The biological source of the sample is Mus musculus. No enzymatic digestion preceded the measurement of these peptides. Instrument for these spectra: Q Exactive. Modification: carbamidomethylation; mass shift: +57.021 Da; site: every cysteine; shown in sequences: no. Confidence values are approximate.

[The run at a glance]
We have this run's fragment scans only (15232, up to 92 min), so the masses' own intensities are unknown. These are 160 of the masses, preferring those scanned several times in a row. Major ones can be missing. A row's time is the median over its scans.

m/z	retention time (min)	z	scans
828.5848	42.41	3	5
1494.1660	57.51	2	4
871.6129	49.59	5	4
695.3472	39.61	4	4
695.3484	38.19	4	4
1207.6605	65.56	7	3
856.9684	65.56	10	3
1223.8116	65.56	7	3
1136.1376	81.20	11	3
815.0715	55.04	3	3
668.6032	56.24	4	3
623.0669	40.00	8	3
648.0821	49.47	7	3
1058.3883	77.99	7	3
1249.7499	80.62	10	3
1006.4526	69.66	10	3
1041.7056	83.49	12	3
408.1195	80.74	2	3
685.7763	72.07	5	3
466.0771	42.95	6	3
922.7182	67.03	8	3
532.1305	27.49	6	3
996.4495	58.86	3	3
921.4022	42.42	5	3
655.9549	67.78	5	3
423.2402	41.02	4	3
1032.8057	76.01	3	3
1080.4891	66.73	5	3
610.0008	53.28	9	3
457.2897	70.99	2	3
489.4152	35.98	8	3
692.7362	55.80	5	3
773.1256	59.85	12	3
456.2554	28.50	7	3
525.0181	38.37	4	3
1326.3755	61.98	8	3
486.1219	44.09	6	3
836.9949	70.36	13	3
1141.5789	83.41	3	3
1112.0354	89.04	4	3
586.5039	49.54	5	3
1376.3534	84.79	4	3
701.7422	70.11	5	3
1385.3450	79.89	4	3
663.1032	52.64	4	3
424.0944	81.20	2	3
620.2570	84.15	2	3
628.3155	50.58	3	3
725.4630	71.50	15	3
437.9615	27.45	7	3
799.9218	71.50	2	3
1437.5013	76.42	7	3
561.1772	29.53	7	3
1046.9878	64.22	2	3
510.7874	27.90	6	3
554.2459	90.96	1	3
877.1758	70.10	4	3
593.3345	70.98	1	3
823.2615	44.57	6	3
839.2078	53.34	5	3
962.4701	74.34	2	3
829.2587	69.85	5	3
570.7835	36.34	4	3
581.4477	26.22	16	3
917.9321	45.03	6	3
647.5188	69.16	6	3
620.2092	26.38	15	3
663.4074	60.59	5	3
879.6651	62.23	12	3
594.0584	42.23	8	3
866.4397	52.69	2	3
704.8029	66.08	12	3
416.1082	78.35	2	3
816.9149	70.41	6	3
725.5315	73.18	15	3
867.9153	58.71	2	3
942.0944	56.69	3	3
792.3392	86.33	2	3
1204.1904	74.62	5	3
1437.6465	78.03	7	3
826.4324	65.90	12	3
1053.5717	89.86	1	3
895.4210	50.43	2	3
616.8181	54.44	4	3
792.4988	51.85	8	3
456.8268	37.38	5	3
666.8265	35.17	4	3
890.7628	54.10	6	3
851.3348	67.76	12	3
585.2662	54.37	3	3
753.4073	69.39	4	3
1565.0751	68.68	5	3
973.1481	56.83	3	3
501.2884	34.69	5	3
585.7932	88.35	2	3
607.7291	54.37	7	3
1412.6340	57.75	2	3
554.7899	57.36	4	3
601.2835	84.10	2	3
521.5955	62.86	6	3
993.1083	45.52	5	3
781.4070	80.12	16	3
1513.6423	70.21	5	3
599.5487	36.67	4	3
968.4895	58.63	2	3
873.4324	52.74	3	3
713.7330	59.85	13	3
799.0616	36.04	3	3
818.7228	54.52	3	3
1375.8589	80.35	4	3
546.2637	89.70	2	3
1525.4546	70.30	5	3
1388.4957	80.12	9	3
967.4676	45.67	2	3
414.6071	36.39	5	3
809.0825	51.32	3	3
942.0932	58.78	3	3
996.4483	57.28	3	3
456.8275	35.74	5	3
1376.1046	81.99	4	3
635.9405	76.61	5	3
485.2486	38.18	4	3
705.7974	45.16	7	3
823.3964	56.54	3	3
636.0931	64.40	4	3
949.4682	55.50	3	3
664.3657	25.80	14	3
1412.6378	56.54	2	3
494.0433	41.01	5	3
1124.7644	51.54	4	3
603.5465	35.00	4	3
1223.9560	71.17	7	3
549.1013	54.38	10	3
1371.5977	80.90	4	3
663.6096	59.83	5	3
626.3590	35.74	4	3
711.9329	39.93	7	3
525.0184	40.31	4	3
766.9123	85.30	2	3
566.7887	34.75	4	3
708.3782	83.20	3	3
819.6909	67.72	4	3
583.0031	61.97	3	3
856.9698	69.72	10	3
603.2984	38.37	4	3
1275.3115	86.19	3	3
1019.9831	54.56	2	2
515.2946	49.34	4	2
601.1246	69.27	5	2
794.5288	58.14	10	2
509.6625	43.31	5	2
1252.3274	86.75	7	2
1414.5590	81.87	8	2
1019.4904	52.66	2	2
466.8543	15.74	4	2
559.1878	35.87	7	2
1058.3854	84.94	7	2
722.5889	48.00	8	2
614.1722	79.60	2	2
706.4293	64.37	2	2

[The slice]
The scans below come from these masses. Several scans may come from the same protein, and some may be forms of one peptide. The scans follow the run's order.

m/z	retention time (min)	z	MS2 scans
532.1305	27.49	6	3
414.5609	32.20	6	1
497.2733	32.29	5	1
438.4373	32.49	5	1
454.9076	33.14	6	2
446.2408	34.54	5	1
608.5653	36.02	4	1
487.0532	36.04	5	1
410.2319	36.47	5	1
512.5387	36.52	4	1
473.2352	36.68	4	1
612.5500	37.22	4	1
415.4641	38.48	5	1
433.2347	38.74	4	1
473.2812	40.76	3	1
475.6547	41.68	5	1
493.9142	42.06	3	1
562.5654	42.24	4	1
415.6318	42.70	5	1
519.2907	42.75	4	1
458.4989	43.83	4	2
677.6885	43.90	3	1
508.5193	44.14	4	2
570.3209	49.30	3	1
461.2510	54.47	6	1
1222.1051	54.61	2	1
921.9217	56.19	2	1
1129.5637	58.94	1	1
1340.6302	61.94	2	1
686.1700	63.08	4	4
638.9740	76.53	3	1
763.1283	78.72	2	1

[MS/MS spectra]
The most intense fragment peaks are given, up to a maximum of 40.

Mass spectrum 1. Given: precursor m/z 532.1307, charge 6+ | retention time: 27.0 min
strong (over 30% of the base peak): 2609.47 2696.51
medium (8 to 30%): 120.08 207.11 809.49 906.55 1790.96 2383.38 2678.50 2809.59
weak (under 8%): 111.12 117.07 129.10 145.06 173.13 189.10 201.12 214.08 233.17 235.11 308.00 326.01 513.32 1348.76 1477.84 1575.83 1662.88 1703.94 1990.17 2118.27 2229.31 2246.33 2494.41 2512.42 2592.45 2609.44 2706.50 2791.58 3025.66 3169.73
Matched peaks: -
Candidates: not identified

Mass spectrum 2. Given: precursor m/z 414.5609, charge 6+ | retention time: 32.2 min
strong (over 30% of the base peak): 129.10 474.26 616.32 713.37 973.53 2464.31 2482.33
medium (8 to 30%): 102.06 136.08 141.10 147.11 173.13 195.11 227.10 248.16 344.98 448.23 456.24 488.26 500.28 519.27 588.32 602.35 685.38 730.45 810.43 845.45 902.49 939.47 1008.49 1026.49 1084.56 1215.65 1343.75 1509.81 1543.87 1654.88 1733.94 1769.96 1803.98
Matched peaks: 147.11 y1 | 248.16 y2 | 474.26 y4 | 602.35 y5 | 730.45 y6 | 902.49 y8 | 973.53 y9 | 1215.65 y11 | 1343.75 y12 | 1543.87 y14 | 1769.96 y16 | 488.26 b4 | 616.32 b5 | 713.37 b6 | 810.43 b7 | 939.47 b8 | 1026.49 b9 | 1509.81 b13 | 129.10 y1-H2O | 456.24 y4-H2O | 1084.56 y10-H2O | 1008.49 b9-H2O | 141.10 a2 | 588.32 a5 | 685.38 a6 | 2482.33 prec | 195.11 internal PP | 227.10 internal PE | 448.23 internal YRQ | 519.27 internal AYRQ | 102.06 immonium E | 136.08 immonium Y
Candidates:
1. PAYRQPPESLKLEAGDKKPETK 99%

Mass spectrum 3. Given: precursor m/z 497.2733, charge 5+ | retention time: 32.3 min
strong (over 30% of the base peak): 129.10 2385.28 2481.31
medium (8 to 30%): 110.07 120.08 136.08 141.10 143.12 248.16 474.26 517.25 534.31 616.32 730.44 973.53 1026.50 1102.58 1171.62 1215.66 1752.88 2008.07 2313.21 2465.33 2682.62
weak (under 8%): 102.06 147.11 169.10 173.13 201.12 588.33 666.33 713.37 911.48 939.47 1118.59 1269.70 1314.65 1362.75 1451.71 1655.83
The same neutral mass as scan 2, in a different charge state and at about the same time. Recurring here: that scan's b8, b9, y1, y2, y4, y6, y9 and y11.
Matched peaks: 147.11 y1 | 248.16 y2 | 474.26 y4 | 730.44 y6 | 973.53 y9 | 1102.58 y10 | 1215.66 y11 | 2385.28 y21 | 169.10 b2 | 616.32 b5 | 713.37 b6 | 939.47 b8 | 1026.50 b9 | 1752.88 b16 | 129.10 y1-H2O | 1362.75 b12-H2O | 141.10 a2 | 588.33 a5 | 911.48 a8 | 102.06 immonium E | 136.08 immonium Y
Candidates:
1. PAYRQPPESLKLEAGDKKPETK 99%

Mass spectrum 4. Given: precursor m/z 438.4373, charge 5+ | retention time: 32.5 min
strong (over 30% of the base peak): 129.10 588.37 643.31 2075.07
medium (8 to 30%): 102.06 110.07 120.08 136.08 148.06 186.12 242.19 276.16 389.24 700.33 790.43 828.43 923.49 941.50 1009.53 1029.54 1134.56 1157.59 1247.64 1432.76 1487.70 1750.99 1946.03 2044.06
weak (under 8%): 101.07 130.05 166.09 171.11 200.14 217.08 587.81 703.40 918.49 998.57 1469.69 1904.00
Matched peaks: 148.06 y1 | 276.16 y2 | 389.24 y3 | 588.37 y5 | 703.40 y6 | 790.43 y7 | 918.49 y8 | 1134.56 y10 | 1247.64 y11 | 1432.76 y13 | 1904.00 y17 | 1009.53 y18²⁺ | 2075.07 y19 | 171.11 b2 | 130.05 y1-H2O | 186.12 internal GK | 200.14 internal AK | 217.08 internal SE | 242.19 internal KI | 102.06 immonium E
Candidates:
1. LGNIRSDGKISEQSDAKLKE 99%

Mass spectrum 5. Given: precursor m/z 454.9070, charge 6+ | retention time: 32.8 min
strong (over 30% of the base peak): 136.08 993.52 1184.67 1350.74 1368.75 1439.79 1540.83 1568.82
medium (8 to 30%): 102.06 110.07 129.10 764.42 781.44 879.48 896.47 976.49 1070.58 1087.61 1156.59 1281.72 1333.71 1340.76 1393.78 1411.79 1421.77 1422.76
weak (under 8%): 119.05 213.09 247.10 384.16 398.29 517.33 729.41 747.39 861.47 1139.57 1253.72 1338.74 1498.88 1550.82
Matched peaks: 247.10 y2 | 384.16 y3 | 781.44 y6 | 896.47 y7 | 993.52 y8 | 1156.59 y9 | 1087.61 b9 | 1184.67 b10 | 1281.72 b11 | 1368.75 b12 | 1439.79 b13 | 1568.82 b14 | 764.42 y6-NH3 | 1139.57 y9-NH3 | 1070.58 b9-NH3 | 1350.74 b12-H2O | 1421.77 b13-H2O | 1422.76 b13-NH3 | 1550.82 b14-H2O | 1253.72 a11 | 1340.76 a12 | 1411.79 a13 | 1540.83 a14 | 213.09 internal PD | 398.29 internal LRK | 102.06 immonium E | 110.07 immonium H | 136.08 immonium Y
Candidates:
1. AAAERRRLYPPSAEYPDLRKHNN 99%

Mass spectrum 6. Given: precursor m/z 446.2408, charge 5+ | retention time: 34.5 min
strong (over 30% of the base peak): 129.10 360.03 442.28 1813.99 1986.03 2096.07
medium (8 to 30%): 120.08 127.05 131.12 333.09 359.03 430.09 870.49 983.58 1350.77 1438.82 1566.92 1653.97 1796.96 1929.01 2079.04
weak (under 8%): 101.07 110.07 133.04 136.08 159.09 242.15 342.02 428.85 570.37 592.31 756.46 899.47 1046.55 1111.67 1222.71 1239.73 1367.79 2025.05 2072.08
Matched peaks: 442.28 y4 | 570.37 y5 | 756.46 y6 | 870.49 y7 | 983.58 y8 | 1111.67 y9 | 1239.73 y10 | 1367.79 y11 | 1438.82 y12 | 1566.92 y13 | 1653.97 y14 | 1813.99 y15 | 1929.01 y16 | 1986.03 y17 | 242.15 b2 | 1222.71 y10-NH3 | 1350.77 y11-NH3 | 1796.96 y15-NH3 | 2096.07 y18-H2O | 333.09 internal GDC | 133.04 immonium C(cam) | 159.09 immonium W
Candidates:
1. LQGDCSKAQQKLNWKPRVA 99%

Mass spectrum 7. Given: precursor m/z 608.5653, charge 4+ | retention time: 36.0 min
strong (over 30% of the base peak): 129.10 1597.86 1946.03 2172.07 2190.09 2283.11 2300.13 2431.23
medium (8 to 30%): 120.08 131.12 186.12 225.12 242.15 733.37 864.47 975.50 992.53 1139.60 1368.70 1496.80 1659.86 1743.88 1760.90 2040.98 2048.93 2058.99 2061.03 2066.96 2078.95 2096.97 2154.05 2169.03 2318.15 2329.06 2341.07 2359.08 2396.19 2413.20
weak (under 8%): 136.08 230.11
Matched peaks: 864.47 y7 | 992.53 y8 | 1139.60 y9 | 1368.70 y11 | 1496.80 y12 | 1659.86 y13 | 1760.90 y14 | 1946.03 y16 | 2061.03 y17 | 2190.09 y18 | 2318.15 y19 | 242.15 b2 | 2172.07 b18 | 2300.13 b19 | 975.50 y8-NH3 | 1743.88 y14-NH3 | 225.12 b2-NH3 | 2154.05 b18-H2O | 2283.11 b19-NH3 | 2431.23 prec | 186.12 internal GK | 230.11 internal TQ | 120.08 immonium F | 136.08 immonium Y
Candidates:
1. LQEDGKTYKTQFQGNNRYKL 99%

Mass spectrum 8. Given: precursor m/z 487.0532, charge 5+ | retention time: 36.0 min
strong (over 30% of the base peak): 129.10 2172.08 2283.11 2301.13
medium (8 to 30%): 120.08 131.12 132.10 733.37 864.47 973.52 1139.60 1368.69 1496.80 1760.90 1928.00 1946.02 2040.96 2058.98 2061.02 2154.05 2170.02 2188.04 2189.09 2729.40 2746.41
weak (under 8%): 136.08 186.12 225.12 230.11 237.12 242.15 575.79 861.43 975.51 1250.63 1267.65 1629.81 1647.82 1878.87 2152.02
Same neutral mass as scan 7, at another charge and at about the same time. Recurring here: scan 7's b2, y7, y9, y11, y12, y14 and y16.
Matched peaks: 132.10 y1 | 864.47 y7 | 1139.60 y9 | 1267.65 y10 | 1368.69 y11 | 1496.80 y12 | 1760.90 y14 | 1946.02 y16 | 973.52 y16²⁺ | 242.15 b2 | 975.51 y8-NH3 | 1250.63 y10-NH3 | 1928.00 y16-H2O | 2301.13 y19-NH3 | 225.12 b2-NH3 | 2154.05 b18-H2O | 2283.11 b19-NH3 | 186.12 internal GK | 230.11 internal TQ | 120.08 immonium F | 136.08 immonium Y
Candidates:
1. LQEDGKTYKTQFQGNNRYKL 99%

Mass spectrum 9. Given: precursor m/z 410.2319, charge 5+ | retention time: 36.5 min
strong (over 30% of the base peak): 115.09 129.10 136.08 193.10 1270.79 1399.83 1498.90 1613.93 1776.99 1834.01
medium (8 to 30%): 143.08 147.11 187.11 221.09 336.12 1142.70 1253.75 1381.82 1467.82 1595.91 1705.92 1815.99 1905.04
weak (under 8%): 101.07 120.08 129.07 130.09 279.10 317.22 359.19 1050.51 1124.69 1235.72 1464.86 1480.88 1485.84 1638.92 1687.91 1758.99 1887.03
Matched peaks: 147.11 y1 | 317.22 y3 | 1142.70 y10 | 1270.79 y11 | 1399.83 y12 | 1498.90 y13 | 1613.93 y14 | 1776.99 y15 | 1834.01 y16 | 1905.04 y17 | 143.08 b2 | 129.10 y1-H2O | 130.09 y1-NH3 | 1124.69 y10-H2O | 1381.82 y12-H2O | 1480.88 y13-H2O | 1595.91 y14-H2O | 1758.99 y15-H2O | 1815.99 y16-H2O | 1887.03 y17-H2O | 115.09 a2 | 101.07 internal AG-CO | 129.07 internal AG | 193.10 internal GY-CO | 221.09 internal GY | 279.10 internal YD | 336.12 internal GYD | 136.08 immonium Y
Candidates:
1. AAAGYDVEKNNSRIKLGLK 99%

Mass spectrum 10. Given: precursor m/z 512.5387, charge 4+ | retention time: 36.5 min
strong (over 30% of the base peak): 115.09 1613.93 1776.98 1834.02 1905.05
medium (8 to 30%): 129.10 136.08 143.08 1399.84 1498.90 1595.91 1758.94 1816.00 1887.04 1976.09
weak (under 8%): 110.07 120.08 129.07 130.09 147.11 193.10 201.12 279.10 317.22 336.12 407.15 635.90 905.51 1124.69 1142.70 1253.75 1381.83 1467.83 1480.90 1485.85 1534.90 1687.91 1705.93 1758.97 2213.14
Same neutral mass as scan 9, at another charge and at about the same time. Shared peaks include that scan's y3, y10, y12, y13, y14, y15, y16 and y17.
Matched peaks: 147.11 y1 | 317.22 y3 | 1142.70 y10 | 635.90 y11²⁺ | 1399.84 y12 | 1498.90 y13 | 1613.93 y14 | 1776.98 y15 | 1834.02 y16 | 1905.05 y17 | 1976.09 y18 | 143.08 b2 | 129.10 y1-H2O | 130.09 y1-NH3 | 1124.69 y10-H2O | 1381.83 y12-H2O | 1480.90 y13-H2O | 1595.91 y14-H2O | 1816.00 y16-H2O | 1887.04 y17-H2O | 115.09 a2 | 129.07 internal AG | 279.10 internal YD | 336.12 internal GYD | 407.15 internal AGYD | 136.08 immonium Y
Candidates:
1. AAAGYDVEKNNSRIKLGLK 99%

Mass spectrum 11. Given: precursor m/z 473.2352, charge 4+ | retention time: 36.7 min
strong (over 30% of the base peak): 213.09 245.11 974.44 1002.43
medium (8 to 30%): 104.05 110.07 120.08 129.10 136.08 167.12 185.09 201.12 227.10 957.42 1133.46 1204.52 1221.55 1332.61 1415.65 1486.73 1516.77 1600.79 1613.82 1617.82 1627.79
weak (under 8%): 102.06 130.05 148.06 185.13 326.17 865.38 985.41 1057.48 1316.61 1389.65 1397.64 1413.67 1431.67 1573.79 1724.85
Matched peaks: 148.06 y1 | 245.11 y2 | 213.09 b2 | 326.17 b3 | 865.38 b8 | 1002.43 b9 | 1204.52 b11 | 1332.61 b12 | 1431.67 b13 | 130.05 y1-H2O | 227.10 y2-H2O | 985.41 b9-NH3 | 1413.67 b13-H2O | 1627.79 b15-H2O | 1724.85 b16-H2O | 185.09 a2 | 974.44 a9 | 201.12 internal LS | 102.06 immonium E | 104.05 immonium M | 110.07 immonium H
Candidates:
1. PDLSSHNNHMAKVLTPE 99%

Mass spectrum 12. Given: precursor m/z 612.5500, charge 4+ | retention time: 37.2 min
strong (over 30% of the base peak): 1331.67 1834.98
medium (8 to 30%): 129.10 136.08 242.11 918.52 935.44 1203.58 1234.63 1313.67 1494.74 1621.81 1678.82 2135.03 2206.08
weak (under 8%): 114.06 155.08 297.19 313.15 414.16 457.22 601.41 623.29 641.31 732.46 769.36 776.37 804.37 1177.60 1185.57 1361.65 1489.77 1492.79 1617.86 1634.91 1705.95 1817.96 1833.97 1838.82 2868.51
Matched peaks: 601.41 y5 | 732.46 y6 | 918.52 y8 | 1177.60 y11 | 1234.63 y12 | 1331.67 y13 | 1494.74 y14 | 1678.82 y16 | 2135.03 y20 | 2206.08 y21 | 114.06 b1 | 242.11 b2 | 313.15 b3 | 769.36 b7 | 129.10 y1-H2O | 1313.67 y13-H2O | 935.44 b9-H2O | 155.08 internal PG | 297.19 internal PAK | 414.16 internal PGSGD | 457.22 internal PAKC | 641.31 internal PAKCPS | 136.08 immonium Y
Candidates:
1. [+42.0106]-AQAPAKCPSYPGSGDGEMGKLRK 99%

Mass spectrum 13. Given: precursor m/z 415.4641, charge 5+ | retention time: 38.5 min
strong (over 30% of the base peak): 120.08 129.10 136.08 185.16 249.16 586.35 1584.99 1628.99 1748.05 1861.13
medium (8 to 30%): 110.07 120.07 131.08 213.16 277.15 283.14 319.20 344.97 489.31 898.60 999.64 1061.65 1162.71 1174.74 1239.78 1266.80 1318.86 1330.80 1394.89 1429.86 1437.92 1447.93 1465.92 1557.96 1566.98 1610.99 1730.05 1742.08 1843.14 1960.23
Matched peaks: 120.07 y1 | 319.20 y3 | 586.35 y6 | 1437.92 y13 | 1748.05 y15 | 1861.13 y16 | 213.16 b2 | 489.31 b4 | 1584.99 b13 | 1730.05 y15-H2O | 1566.98 b13-H2O | 185.16 a2 | 249.16 internal LY-CO | 277.15 internal LY | 120.08 immonium F | 136.08 immonium Y
Candidates:
1. LVLYFKLRPKKTPAVKAT 99%

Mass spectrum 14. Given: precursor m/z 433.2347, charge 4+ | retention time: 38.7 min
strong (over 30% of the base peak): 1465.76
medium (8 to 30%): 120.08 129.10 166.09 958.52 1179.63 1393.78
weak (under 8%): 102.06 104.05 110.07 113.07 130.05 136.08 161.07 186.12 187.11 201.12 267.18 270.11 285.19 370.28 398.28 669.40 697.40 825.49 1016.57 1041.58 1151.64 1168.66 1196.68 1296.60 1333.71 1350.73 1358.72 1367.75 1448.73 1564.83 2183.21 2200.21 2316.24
Matched peaks: 166.09 y1 | 1350.73 b12 | 1465.76 b13 | 1564.83 b14 | 1016.57 b9-NH3 | 1179.63 b10-NH3 | 1333.71 b12-NH3 | 1448.73 b13-NH3 | 270.11 internal PGD | 102.06 immonium E | 120.08 immonium F | 136.08 immonium Y
Candidates:
1. LRRPPGREAYPGDVF 90%

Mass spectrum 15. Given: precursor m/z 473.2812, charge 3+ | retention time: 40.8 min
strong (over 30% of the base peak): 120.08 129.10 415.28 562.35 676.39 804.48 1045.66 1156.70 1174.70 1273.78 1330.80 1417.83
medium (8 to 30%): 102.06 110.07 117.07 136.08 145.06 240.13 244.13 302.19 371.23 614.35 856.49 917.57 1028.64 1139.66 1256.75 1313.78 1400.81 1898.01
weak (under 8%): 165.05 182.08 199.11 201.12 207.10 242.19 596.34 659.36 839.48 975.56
Matched peaks: 302.19 y2 | 415.28 y3 | 562.35 y4 | 676.39 y5 | 804.48 y6 | 917.57 y7 | 1045.66 y8 | 1174.70 y9 | 1273.78 y10 | 1330.80 y11 | 145.06 b2 | 244.13 b3 | 614.35 b6 | 856.49 b8 | 659.36 y5-NH3 | 1028.64 y8-NH3 | 1156.70 y9-H2O | 1256.75 y10-NH3 | 596.34 b6-H2O | 117.07 a2 | 1417.83 prec | 242.19 internal KL | 371.23 internal EKL | 102.06 immonium E | 120.08 immonium F
Candidates:
1. SGVEKLKNFLQR-[-0.9840] 99%

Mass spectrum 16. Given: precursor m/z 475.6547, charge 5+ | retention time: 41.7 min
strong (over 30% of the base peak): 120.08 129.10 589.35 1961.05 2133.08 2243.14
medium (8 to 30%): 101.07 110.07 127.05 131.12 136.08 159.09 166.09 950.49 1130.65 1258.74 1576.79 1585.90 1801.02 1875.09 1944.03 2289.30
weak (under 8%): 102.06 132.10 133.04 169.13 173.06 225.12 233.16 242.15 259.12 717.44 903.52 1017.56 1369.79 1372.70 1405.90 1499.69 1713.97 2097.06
Against scan 6, this peptide measures about 147.07 Da heavier. The peaks in common include that scan's b2. Moved by the same mass: that scan's y4 to 589.35 (y5 here), y5 to 717.44 (y6 here), y6 to 903.52 (y7 here), y7 to 1017.56 (y8 here), y8 to 1130.65 (y9 here).
Matched peaks: 166.09 y1 | 589.35 y5 | 717.44 y6 | 903.52 y7 | 1017.56 y8 | 1130.65 y9 | 1258.74 y10 | 1585.90 y13 | 1713.97 y14 | 1801.02 y15 | 1961.05 y16 | 2133.08 y18 | 242.15 b2 | 1369.79 y11-NH3 | 1944.03 y16-NH3 | 2243.14 y19-H2O | 225.12 b2-NH3 | 173.06 internal GD | 101.07 immonium Q | 120.08 immonium F | 133.04 immonium C(cam) | 159.09 immonium W
Candidates:
1. LQGDCSKAQQKLNWKPRVAF 99%

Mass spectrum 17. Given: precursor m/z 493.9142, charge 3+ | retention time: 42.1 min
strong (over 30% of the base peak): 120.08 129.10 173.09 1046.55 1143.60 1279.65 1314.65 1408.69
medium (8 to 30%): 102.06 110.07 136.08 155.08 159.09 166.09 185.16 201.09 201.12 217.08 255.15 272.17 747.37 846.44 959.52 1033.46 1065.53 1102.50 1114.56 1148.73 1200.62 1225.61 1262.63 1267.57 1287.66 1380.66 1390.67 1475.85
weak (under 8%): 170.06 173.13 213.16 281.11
Matched peaks: 166.09 y1 | 281.11 y2 | 1279.65 y11 | 1408.69 y12 | 201.09 b2 | 1314.65 b12 | 1046.55 y9-NH3 | 1262.63 y11-NH3 | 1390.67 y12-H2O | 173.09 a2 | 185.16 internal VI-CO | 213.16 internal VI | 217.08 internal ES | 102.06 immonium E | 120.08 immonium F
Candidates:
1. AESEEAKKVINDF 70%
2. VISDRKELEEDF 10%
More than one sequence is compatible with the scan.

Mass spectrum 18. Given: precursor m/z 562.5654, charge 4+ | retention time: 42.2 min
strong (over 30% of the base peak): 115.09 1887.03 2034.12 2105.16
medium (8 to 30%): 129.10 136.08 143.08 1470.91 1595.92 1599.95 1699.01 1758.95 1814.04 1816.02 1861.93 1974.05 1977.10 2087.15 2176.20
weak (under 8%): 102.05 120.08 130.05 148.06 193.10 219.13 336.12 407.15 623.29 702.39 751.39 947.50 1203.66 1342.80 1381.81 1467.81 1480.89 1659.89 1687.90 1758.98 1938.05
Against scan 10, the neutral mass is about 200.11 Da heavier. Recurring here: that scan's b2. Moved by the same mass: scan 10's y10 to 1342.80 (y12 here), y12 to 1599.95 (y14 here), y13 to 1699.01 (y15 here), y14 to 1814.04 (y16 here), y15 to 1977.10 (y17 here).
Matched peaks: 219.13 y2 | 1342.80 y12 | 1470.91 y13 | 1599.95 y14 | 1699.01 y15 | 1814.04 y16 | 1977.10 y17 | 2034.12 y18 | 2105.16 y19 | 702.39 y19³⁺ | 2176.20 y20 | 143.08 b2 | 2087.15 y19-H2O | 115.09 a2 | 336.12 internal GYD | 407.15 internal AGYD | 102.05 immonium E | 136.08 immonium Y
Candidates:
1. AAAGYDVEKNNSRIKLGLKSL 99%

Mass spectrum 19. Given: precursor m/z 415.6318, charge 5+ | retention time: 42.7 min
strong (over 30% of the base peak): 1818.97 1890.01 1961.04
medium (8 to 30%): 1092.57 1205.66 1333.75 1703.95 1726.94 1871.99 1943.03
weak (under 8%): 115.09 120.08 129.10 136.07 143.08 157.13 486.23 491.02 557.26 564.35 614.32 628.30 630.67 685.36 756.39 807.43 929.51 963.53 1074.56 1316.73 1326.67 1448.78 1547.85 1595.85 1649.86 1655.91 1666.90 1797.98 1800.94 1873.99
Matched peaks: 564.35 y4 | 807.43 y7 | 963.53 y8 | 1092.57 y9 | 1205.66 y10 | 1333.75 y11 | 1448.78 y12 | 1547.85 y13 | 1703.95 y14 | 1818.97 y15 | 1890.01 y16 | 630.67 y16³⁺ | 1961.04 y17 | 1074.56 y9-H2O | 1316.73 y11-NH3 | 1800.94 y15-H2O | 1871.99 y16-H2O | 1943.03 y17-H2O | 157.13 a2 | 115.09 internal AA-CO | 143.08 internal AA | 486.23 internal DRVD | 136.07 immonium Y
Candidates:
1. IAADRVDKIERGGELRIY 90%

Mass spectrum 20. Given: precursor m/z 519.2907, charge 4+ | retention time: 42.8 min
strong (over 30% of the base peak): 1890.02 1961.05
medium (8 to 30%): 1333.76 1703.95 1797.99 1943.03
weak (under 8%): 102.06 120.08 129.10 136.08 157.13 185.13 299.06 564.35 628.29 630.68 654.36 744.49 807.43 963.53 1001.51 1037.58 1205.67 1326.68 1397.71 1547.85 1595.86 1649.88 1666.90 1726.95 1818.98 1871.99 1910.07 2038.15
Same neutral mass as scan 19, in a different charge state and at about the same time. Recurring here: that scan's y10, y11, y13, y14, y15, y16, y16³⁺ and y17.
Matched peaks: 564.35 y4 | 807.43 y7 | 963.53 y8 | 1205.67 y10 | 1333.76 y11 | 1547.85 y13 | 1703.95 y14 | 1818.98 y15 | 1890.02 y16 | 630.68 y16³⁺ | 1961.05 y17 | 654.36 y17³⁺ | 185.13 b2 | 1871.99 y16-H2O | 1943.03 y17-H2O | 157.13 a2 | 1037.58 prec²⁺ | 102.06 immonium E | 136.08 immonium Y
Candidates:
1. IAADRVDKIERGGELRIY 99%

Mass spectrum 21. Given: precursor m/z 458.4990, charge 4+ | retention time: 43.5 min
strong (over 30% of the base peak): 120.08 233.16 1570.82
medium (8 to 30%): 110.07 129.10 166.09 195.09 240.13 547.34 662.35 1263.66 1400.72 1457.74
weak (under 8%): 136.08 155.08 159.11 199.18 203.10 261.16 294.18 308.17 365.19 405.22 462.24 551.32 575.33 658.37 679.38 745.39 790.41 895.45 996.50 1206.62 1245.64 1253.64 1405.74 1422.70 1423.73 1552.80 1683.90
Matched peaks: 166.09 y1 | 294.18 y2 | 551.32 y4 | 679.38 y5 | 895.45 y7 | 996.50 y8 | 1206.62 y10 | 1263.66 y11 | 1400.72 y12 | 1457.74 y13 | 365.19 y13⁴⁺ | 1570.82 y14 | 1683.90 y15 | 261.16 b2 | 405.22 y3-H2O | 662.35 y5-NH3 | 790.41 y6-H2O | 1245.64 y11-H2O | 1552.80 y14-H2O | 233.16 a2 | 155.08 internal GP | 195.09 internal GH | 308.17 internal LGH | 110.07 immonium H | 120.08 immonium F
Candidates:
1. FILGHGPLTSEQKEKF 99%

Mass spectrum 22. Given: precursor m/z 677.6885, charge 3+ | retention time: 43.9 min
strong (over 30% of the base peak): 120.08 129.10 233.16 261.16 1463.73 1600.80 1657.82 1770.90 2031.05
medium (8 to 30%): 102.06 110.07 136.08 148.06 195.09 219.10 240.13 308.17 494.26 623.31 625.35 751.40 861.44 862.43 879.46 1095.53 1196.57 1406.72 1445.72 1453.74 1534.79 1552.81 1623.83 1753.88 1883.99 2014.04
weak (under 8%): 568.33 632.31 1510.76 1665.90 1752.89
Compared with scan 21, the neutral mass is about 200.08 Da heavier. Recurring here: that scan's b2. Shifted by that mass: scan 21's y2 to 494.26 (y4 here), y4 to 751.40 (y6 here), y5 to 879.46 (y7 here), y7 to 1095.53 (y9 here), y8 to 1196.57 (y10 here).
Matched peaks: 148.06 y1 | 219.10 y2 | 494.26 y4 | 623.31 y5 | 751.40 y6 | 879.46 y7 | 1095.53 y9 | 1196.57 y10 | 1406.72 y12 | 1463.73 y13 | 1600.80 y14 | 1657.82 y15 | 1770.90 y16 | 261.16 b2 | 568.33 b5 | 625.35 b6 | 1665.90 b15 | 1883.99 b17 | 861.44 y7-H2O | 862.43 y7-NH3 | 1445.72 y13-H2O | 1752.89 y16-H2O | 1753.88 y16-NH3 | 233.16 a2 | 2031.05 prec | 195.09 internal GH | 308.17 internal LGH | 102.06 immonium E | 110.07 immonium H | 120.08 immonium F
Candidates:
1. FILGHGPLTSEQKEKFAE 99%

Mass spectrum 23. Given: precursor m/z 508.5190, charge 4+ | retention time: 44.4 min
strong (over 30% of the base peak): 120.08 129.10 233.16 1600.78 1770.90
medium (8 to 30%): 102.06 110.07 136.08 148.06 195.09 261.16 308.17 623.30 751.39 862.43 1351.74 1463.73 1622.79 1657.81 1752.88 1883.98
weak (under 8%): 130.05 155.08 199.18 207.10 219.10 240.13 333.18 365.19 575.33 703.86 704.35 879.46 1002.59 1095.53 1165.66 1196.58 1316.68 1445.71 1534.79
Same neutral mass as scan 22, in a different charge state. The peaks in common include scan 22's y6, y7, y9, y10, y13, y14, y15 and y16.
Matched peaks: 148.06 y1 | 219.10 y2 | 623.30 y5 | 751.39 y6 | 879.46 y7 | 1095.53 y9 | 1196.58 y10 | 703.86 y12²⁺ | 1463.73 y13 | 1600.78 y14 | 1657.81 y15 | 1770.90 y16 | 261.16 b2 | 1883.98 b17 | 130.05 y1-H2O | 862.43 y7-NH3 | 1445.71 y13-H2O | 1752.88 y16-H2O | 233.16 a2 | 155.08 internal GP | 195.09 internal GH | 308.17 internal LGH | 365.19 internal LGHG | 102.06 immonium E | 110.07 immonium H | 120.08 immonium F
Candidates:
1. FILGHGPLTSEQKEKFAE 99%

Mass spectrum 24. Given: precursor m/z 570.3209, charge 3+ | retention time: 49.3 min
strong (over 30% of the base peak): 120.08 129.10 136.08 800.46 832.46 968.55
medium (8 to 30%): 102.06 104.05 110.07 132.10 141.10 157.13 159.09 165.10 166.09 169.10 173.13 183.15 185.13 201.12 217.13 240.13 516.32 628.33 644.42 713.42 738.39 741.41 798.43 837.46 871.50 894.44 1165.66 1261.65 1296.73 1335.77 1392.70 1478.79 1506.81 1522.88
Matched peaks: 132.10 y1 | 516.32 y4 | 800.46 y7 | 871.50 y8 | 968.55 y9 | 185.13 b2 | 628.33 b6 | 741.41 b7 | 1478.79 b14 | 1506.81 y14-H2O | 157.13 a2 | 713.42 a7 | 102.06 immonium E
Candidates:
1. LAEEKGIPAGNIREVL 90%

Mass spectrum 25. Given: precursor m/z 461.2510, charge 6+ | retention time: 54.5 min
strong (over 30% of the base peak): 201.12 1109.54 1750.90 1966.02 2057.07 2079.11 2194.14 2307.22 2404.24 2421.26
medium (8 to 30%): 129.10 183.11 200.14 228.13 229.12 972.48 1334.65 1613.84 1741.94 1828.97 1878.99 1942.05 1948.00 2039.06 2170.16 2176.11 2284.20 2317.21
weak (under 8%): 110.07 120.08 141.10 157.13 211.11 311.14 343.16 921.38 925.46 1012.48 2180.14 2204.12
Matched peaks: 925.46 y8 | 1012.48 y9 | 1109.54 y10 | 1334.65 y12 | 1750.90 y15 | 1878.99 y16 | 1966.02 y17 | 2079.11 y18 | 2194.14 y19 | 2307.22 y20 | 2421.26 y21 | 229.12 b2 | 1948.00 y17-H2O | 2176.11 y19-H2O | 2404.24 y21-NH3 | 211.11 b2-H2O | 201.12 a2 | 200.14 internal LN-CO | 228.13 internal LN | 343.16 internal DLN | 110.07 immonium H | 120.08 immonium F
Candidates:
1. LDLNLDLSKFRLPQPSSGRESPRH 99%

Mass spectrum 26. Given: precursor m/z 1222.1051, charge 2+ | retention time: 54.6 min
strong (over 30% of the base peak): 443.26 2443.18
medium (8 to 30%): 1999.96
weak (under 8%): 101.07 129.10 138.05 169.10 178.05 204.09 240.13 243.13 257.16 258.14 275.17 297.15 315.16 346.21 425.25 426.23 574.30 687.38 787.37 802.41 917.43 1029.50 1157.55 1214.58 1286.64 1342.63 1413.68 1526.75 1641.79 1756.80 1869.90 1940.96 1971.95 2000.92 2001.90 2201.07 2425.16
Matched peaks: 275.17 y2 | 346.21 y3 | 443.26 y4 | 574.30 y5 | 687.38 y6 | 802.41 y7 | 917.43 y8 | 1286.64 y12 | 1940.96 y17 | 2201.07 y19 | 243.13 b2 | 787.37 b6 | 1029.50 b8 | 1157.55 b9 | 1214.58 b10 | 1342.63 b11 | 1413.68 b12 | 1526.75 b13 | 1641.79 b14 | 1756.80 b15 | 1869.90 b16 | 2000.92 b17 | 129.10 y1-H2O | 257.16 y2-H2O | 258.14 y2-NH3 | 425.25 y4-H2O | 426.23 y4-NH3 | 2443.18 prec | 169.10 internal PA | 297.15 internal PAQ
Candidates:
1. IEMEQRLEQGQAIDDLMPAQK 99%

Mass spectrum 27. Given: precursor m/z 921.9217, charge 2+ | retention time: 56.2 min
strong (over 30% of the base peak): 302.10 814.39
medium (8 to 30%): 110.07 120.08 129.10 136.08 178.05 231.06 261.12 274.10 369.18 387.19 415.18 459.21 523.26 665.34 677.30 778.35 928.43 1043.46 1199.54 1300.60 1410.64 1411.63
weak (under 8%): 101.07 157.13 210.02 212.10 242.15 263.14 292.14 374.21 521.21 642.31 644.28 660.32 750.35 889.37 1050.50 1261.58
Matched peaks: 263.14 y2 | 523.26 y4 | 660.32 y5 | 814.39 y7 | 928.43 y8 | 1043.46 y9 | 1199.54 y11 | 1300.60 y12 | 231.06 b2 | 302.10 b3 | 415.18 b4 | 644.28 b6 | 1410.64 y13-H2O | 1411.63 y13-NH3 | 274.10 a3 | 387.19 a4 | 212.10 internal NP | 242.15 internal IQ | 261.12 internal PY | 292.14 internal PGH | 374.21 internal PYI | 665.34 internal PGHPYI | 110.07 immonium H | 136.08 immonium Y
Candidates:
1. DDAIQTGVDNPGHPYIM 99%

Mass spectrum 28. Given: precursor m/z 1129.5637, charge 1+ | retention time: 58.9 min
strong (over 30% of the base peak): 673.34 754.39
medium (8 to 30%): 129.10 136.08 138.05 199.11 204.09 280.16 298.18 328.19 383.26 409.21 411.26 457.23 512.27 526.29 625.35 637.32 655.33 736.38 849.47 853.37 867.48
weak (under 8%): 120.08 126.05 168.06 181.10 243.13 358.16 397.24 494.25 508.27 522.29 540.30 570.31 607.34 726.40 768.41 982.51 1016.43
Matched peaks: 673.34 y6 | 328.19 b3 | 457.23 b4 | 655.33 b6 | 754.39 b7 | 867.48 b8 | 982.51 b9 | 358.16 y3-H2O | 637.32 b6-H2O | 736.38 b7-H2O | 849.47 b8-H2O | 726.40 a7 | 181.10 internal PT-H2O | 199.11 internal PT | 243.13 internal LE | 280.16 internal PTV-H2O | 298.18 internal PTV | 411.26 internal PTVI | 526.29 internal PTVID
Candidates:
1. VDLEPTVIDE 98%

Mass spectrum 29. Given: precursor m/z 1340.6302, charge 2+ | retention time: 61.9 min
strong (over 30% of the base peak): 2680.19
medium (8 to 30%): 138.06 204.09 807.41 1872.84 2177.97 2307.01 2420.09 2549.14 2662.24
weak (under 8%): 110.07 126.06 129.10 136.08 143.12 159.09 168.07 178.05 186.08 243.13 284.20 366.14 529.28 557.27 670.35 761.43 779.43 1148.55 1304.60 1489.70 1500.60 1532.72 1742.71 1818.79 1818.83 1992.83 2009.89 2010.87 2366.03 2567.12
Matched peaks: 1532.72 y13 | 2010.87 y17 | 557.27 b5 | 670.35 b6 | 807.41 b7 | 1148.55 b10 | 1489.70 b13 | 1818.83 b16 | 2177.97 b19 | 2307.01 b20 | 2420.09 b21 | 2549.14 b22 | 243.13 y2-H2O | 529.28 a5 | 110.07 immonium H | 159.09 immonium W
Candidates:
1. ALEGWLHPEDRGQAEETEEELEI 90%

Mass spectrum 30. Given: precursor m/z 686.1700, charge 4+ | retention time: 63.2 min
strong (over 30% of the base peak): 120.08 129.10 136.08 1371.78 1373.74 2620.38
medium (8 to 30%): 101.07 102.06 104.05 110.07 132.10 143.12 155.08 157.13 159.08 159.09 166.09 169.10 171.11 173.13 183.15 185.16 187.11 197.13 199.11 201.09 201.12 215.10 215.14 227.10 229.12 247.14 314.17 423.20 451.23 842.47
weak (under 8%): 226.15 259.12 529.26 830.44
Matched peaks: -
Candidates: unassigned

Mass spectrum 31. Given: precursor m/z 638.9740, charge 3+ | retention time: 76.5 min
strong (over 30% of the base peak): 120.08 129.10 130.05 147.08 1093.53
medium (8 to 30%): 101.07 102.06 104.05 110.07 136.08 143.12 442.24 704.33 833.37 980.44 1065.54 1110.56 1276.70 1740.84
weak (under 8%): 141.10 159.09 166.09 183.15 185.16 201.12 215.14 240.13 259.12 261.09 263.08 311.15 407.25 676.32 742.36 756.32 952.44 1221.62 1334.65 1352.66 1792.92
Matched peaks: 147.08 y1 | 442.24 b4 | 704.33 b6 | 833.37 b7 | 980.44 b8 | 1093.53 b9 | 1221.62 b10 | 1352.66 b11 | 742.36 b12²⁺ | 130.05 y1-NH3 | 1334.65 b11-H2O | 1065.54 a9 | 261.09 internal ME | 263.08 internal MM | 102.06 immonium E | 104.05 immonium M | 120.08 immonium F
Candidates:
1. GRIDFDEFLKMMEGVQ 99%

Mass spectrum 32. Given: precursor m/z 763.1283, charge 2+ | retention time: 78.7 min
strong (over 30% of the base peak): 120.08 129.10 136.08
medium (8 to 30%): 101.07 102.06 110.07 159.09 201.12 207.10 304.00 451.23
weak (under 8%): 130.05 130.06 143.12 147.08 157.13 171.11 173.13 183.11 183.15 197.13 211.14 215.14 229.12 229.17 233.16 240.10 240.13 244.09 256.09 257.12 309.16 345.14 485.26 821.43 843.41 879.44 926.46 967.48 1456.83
Matched peaks: -
Candidates: not identified

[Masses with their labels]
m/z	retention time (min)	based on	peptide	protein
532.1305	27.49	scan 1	no label	-
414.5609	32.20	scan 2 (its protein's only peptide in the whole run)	PAYRQPPESLKLEAGDKKPETK	Ndufs3 (rests on one peptide)
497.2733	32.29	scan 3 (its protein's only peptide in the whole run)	PAYRQPPESLKLEAGDKKPETK	Ndufs3 (rests on one peptide)
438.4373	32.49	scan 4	LGNIRSDGKISEQSDAKLKE	Atp5f1a
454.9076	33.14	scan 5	AAAERRRLYPPSAEYPDLRKHNN	Ckmt1
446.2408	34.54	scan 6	LQGDCSKAQQKLNWKPRVA	Gmds
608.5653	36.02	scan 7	LQEDGKTYKTQFQGNNRYKL	Obp1a
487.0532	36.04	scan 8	LQEDGKTYKTQFQGNNRYKL	Obp1a
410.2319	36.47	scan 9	AAAGYDVEKNNSRIKLGLK	H1-4 (or a close relative)
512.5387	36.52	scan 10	AAAGYDVEKNNSRIKLGLK	H1-4 (or a close relative)
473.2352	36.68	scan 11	PDLSSHNNHMAKVLTPE	Ckb
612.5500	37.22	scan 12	[+42.0106]-AQAPAKCPSYPGSGDGEMGKLRK	Gmds
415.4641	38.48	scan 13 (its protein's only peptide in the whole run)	LVLYFKLRPKKTPAVKAT	Atp5mk (rests on one peptide)
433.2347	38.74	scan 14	LRRPPGREAYPGDVF	Atp5f1a
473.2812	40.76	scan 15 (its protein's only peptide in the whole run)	SGVEKLKNFLQR-[-0.9840]	Mucl2 (rests on one peptide)
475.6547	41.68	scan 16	LQGDCSKAQQKLNWKPRVAF	Gmds
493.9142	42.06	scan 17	AESEEAKKVINDF (uncertain)	Serpina1e (or a close relative), if the peptide is right
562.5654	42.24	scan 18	AAAGYDVEKNNSRIKLGLKSL	H1-4 (or a close relative)
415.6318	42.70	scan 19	IAADRVDKIERGGELRIY	Obp1a
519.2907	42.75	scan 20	IAADRVDKIERGGELRIY	Obp1a
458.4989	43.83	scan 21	FILGHGPLTSEQKEKF	Obp1a
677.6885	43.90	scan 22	FILGHGPLTSEQKEKFAE	Obp1a
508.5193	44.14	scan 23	FILGHGPLTSEQKEKFAE	Obp1a
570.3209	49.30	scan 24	LAEEKGIPAGNIREVL	Obp1a
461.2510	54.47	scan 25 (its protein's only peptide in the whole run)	LDLNLDLSKFRLPQPSSGRESPRH	Ndufv3 (rests on one peptide)
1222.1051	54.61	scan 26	IEMEQRLEQGQAIDDLMPAQK	Ckb
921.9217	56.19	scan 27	DDAIQTGVDNPGHPYIM	Ckb
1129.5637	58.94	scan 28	VDLEPTVIDE	Tuba1c (or a close relative)
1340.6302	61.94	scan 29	ALEGWLHPEDRGQAEETEEELEI	Ghrl
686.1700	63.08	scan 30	no label	-
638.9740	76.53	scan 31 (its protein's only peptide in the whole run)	GRIDFDEFLKMMEGVQ	Tnnc2 (rests on one peptide)
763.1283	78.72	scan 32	no label	-

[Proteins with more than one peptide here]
- Scans 4 and 14: 2 peptides of ATP synthase F(1) complex subunit alpha, mitochondrial (Atp5f1a, Q03265). These scans cover residues 328-342 and 523-542 of its 553 residues.
- Scans 6, 12 and 16: 3 peptides of GDP-mannose 4,6 dehydratase (Gmds, Q8K0C9). These scans cover residues 2-24 and 332-351 of its 372 residues.
- Scans 7, 8, 19, 20, 21, 22, 23 and 24: 5 peptides of Odorant-binding protein 1a (Obp1a, Q9D3H2). These scans cover residues 27-44, 78-97 and 123-156 of its 163 residues.
- Scans 9, 10 and 18: 2 peptides of Histone H1.4 (H1-4, P43274). These scans cover residues 67-87 of its 219 residues. Each could also come from a close relative.
- Scans 11, 26 and 27: 3 peptides of Creatine kinase B-type (Ckb, Q04447). These scans cover residues 21-37, 54-70 and 361-381 of its 381 residues.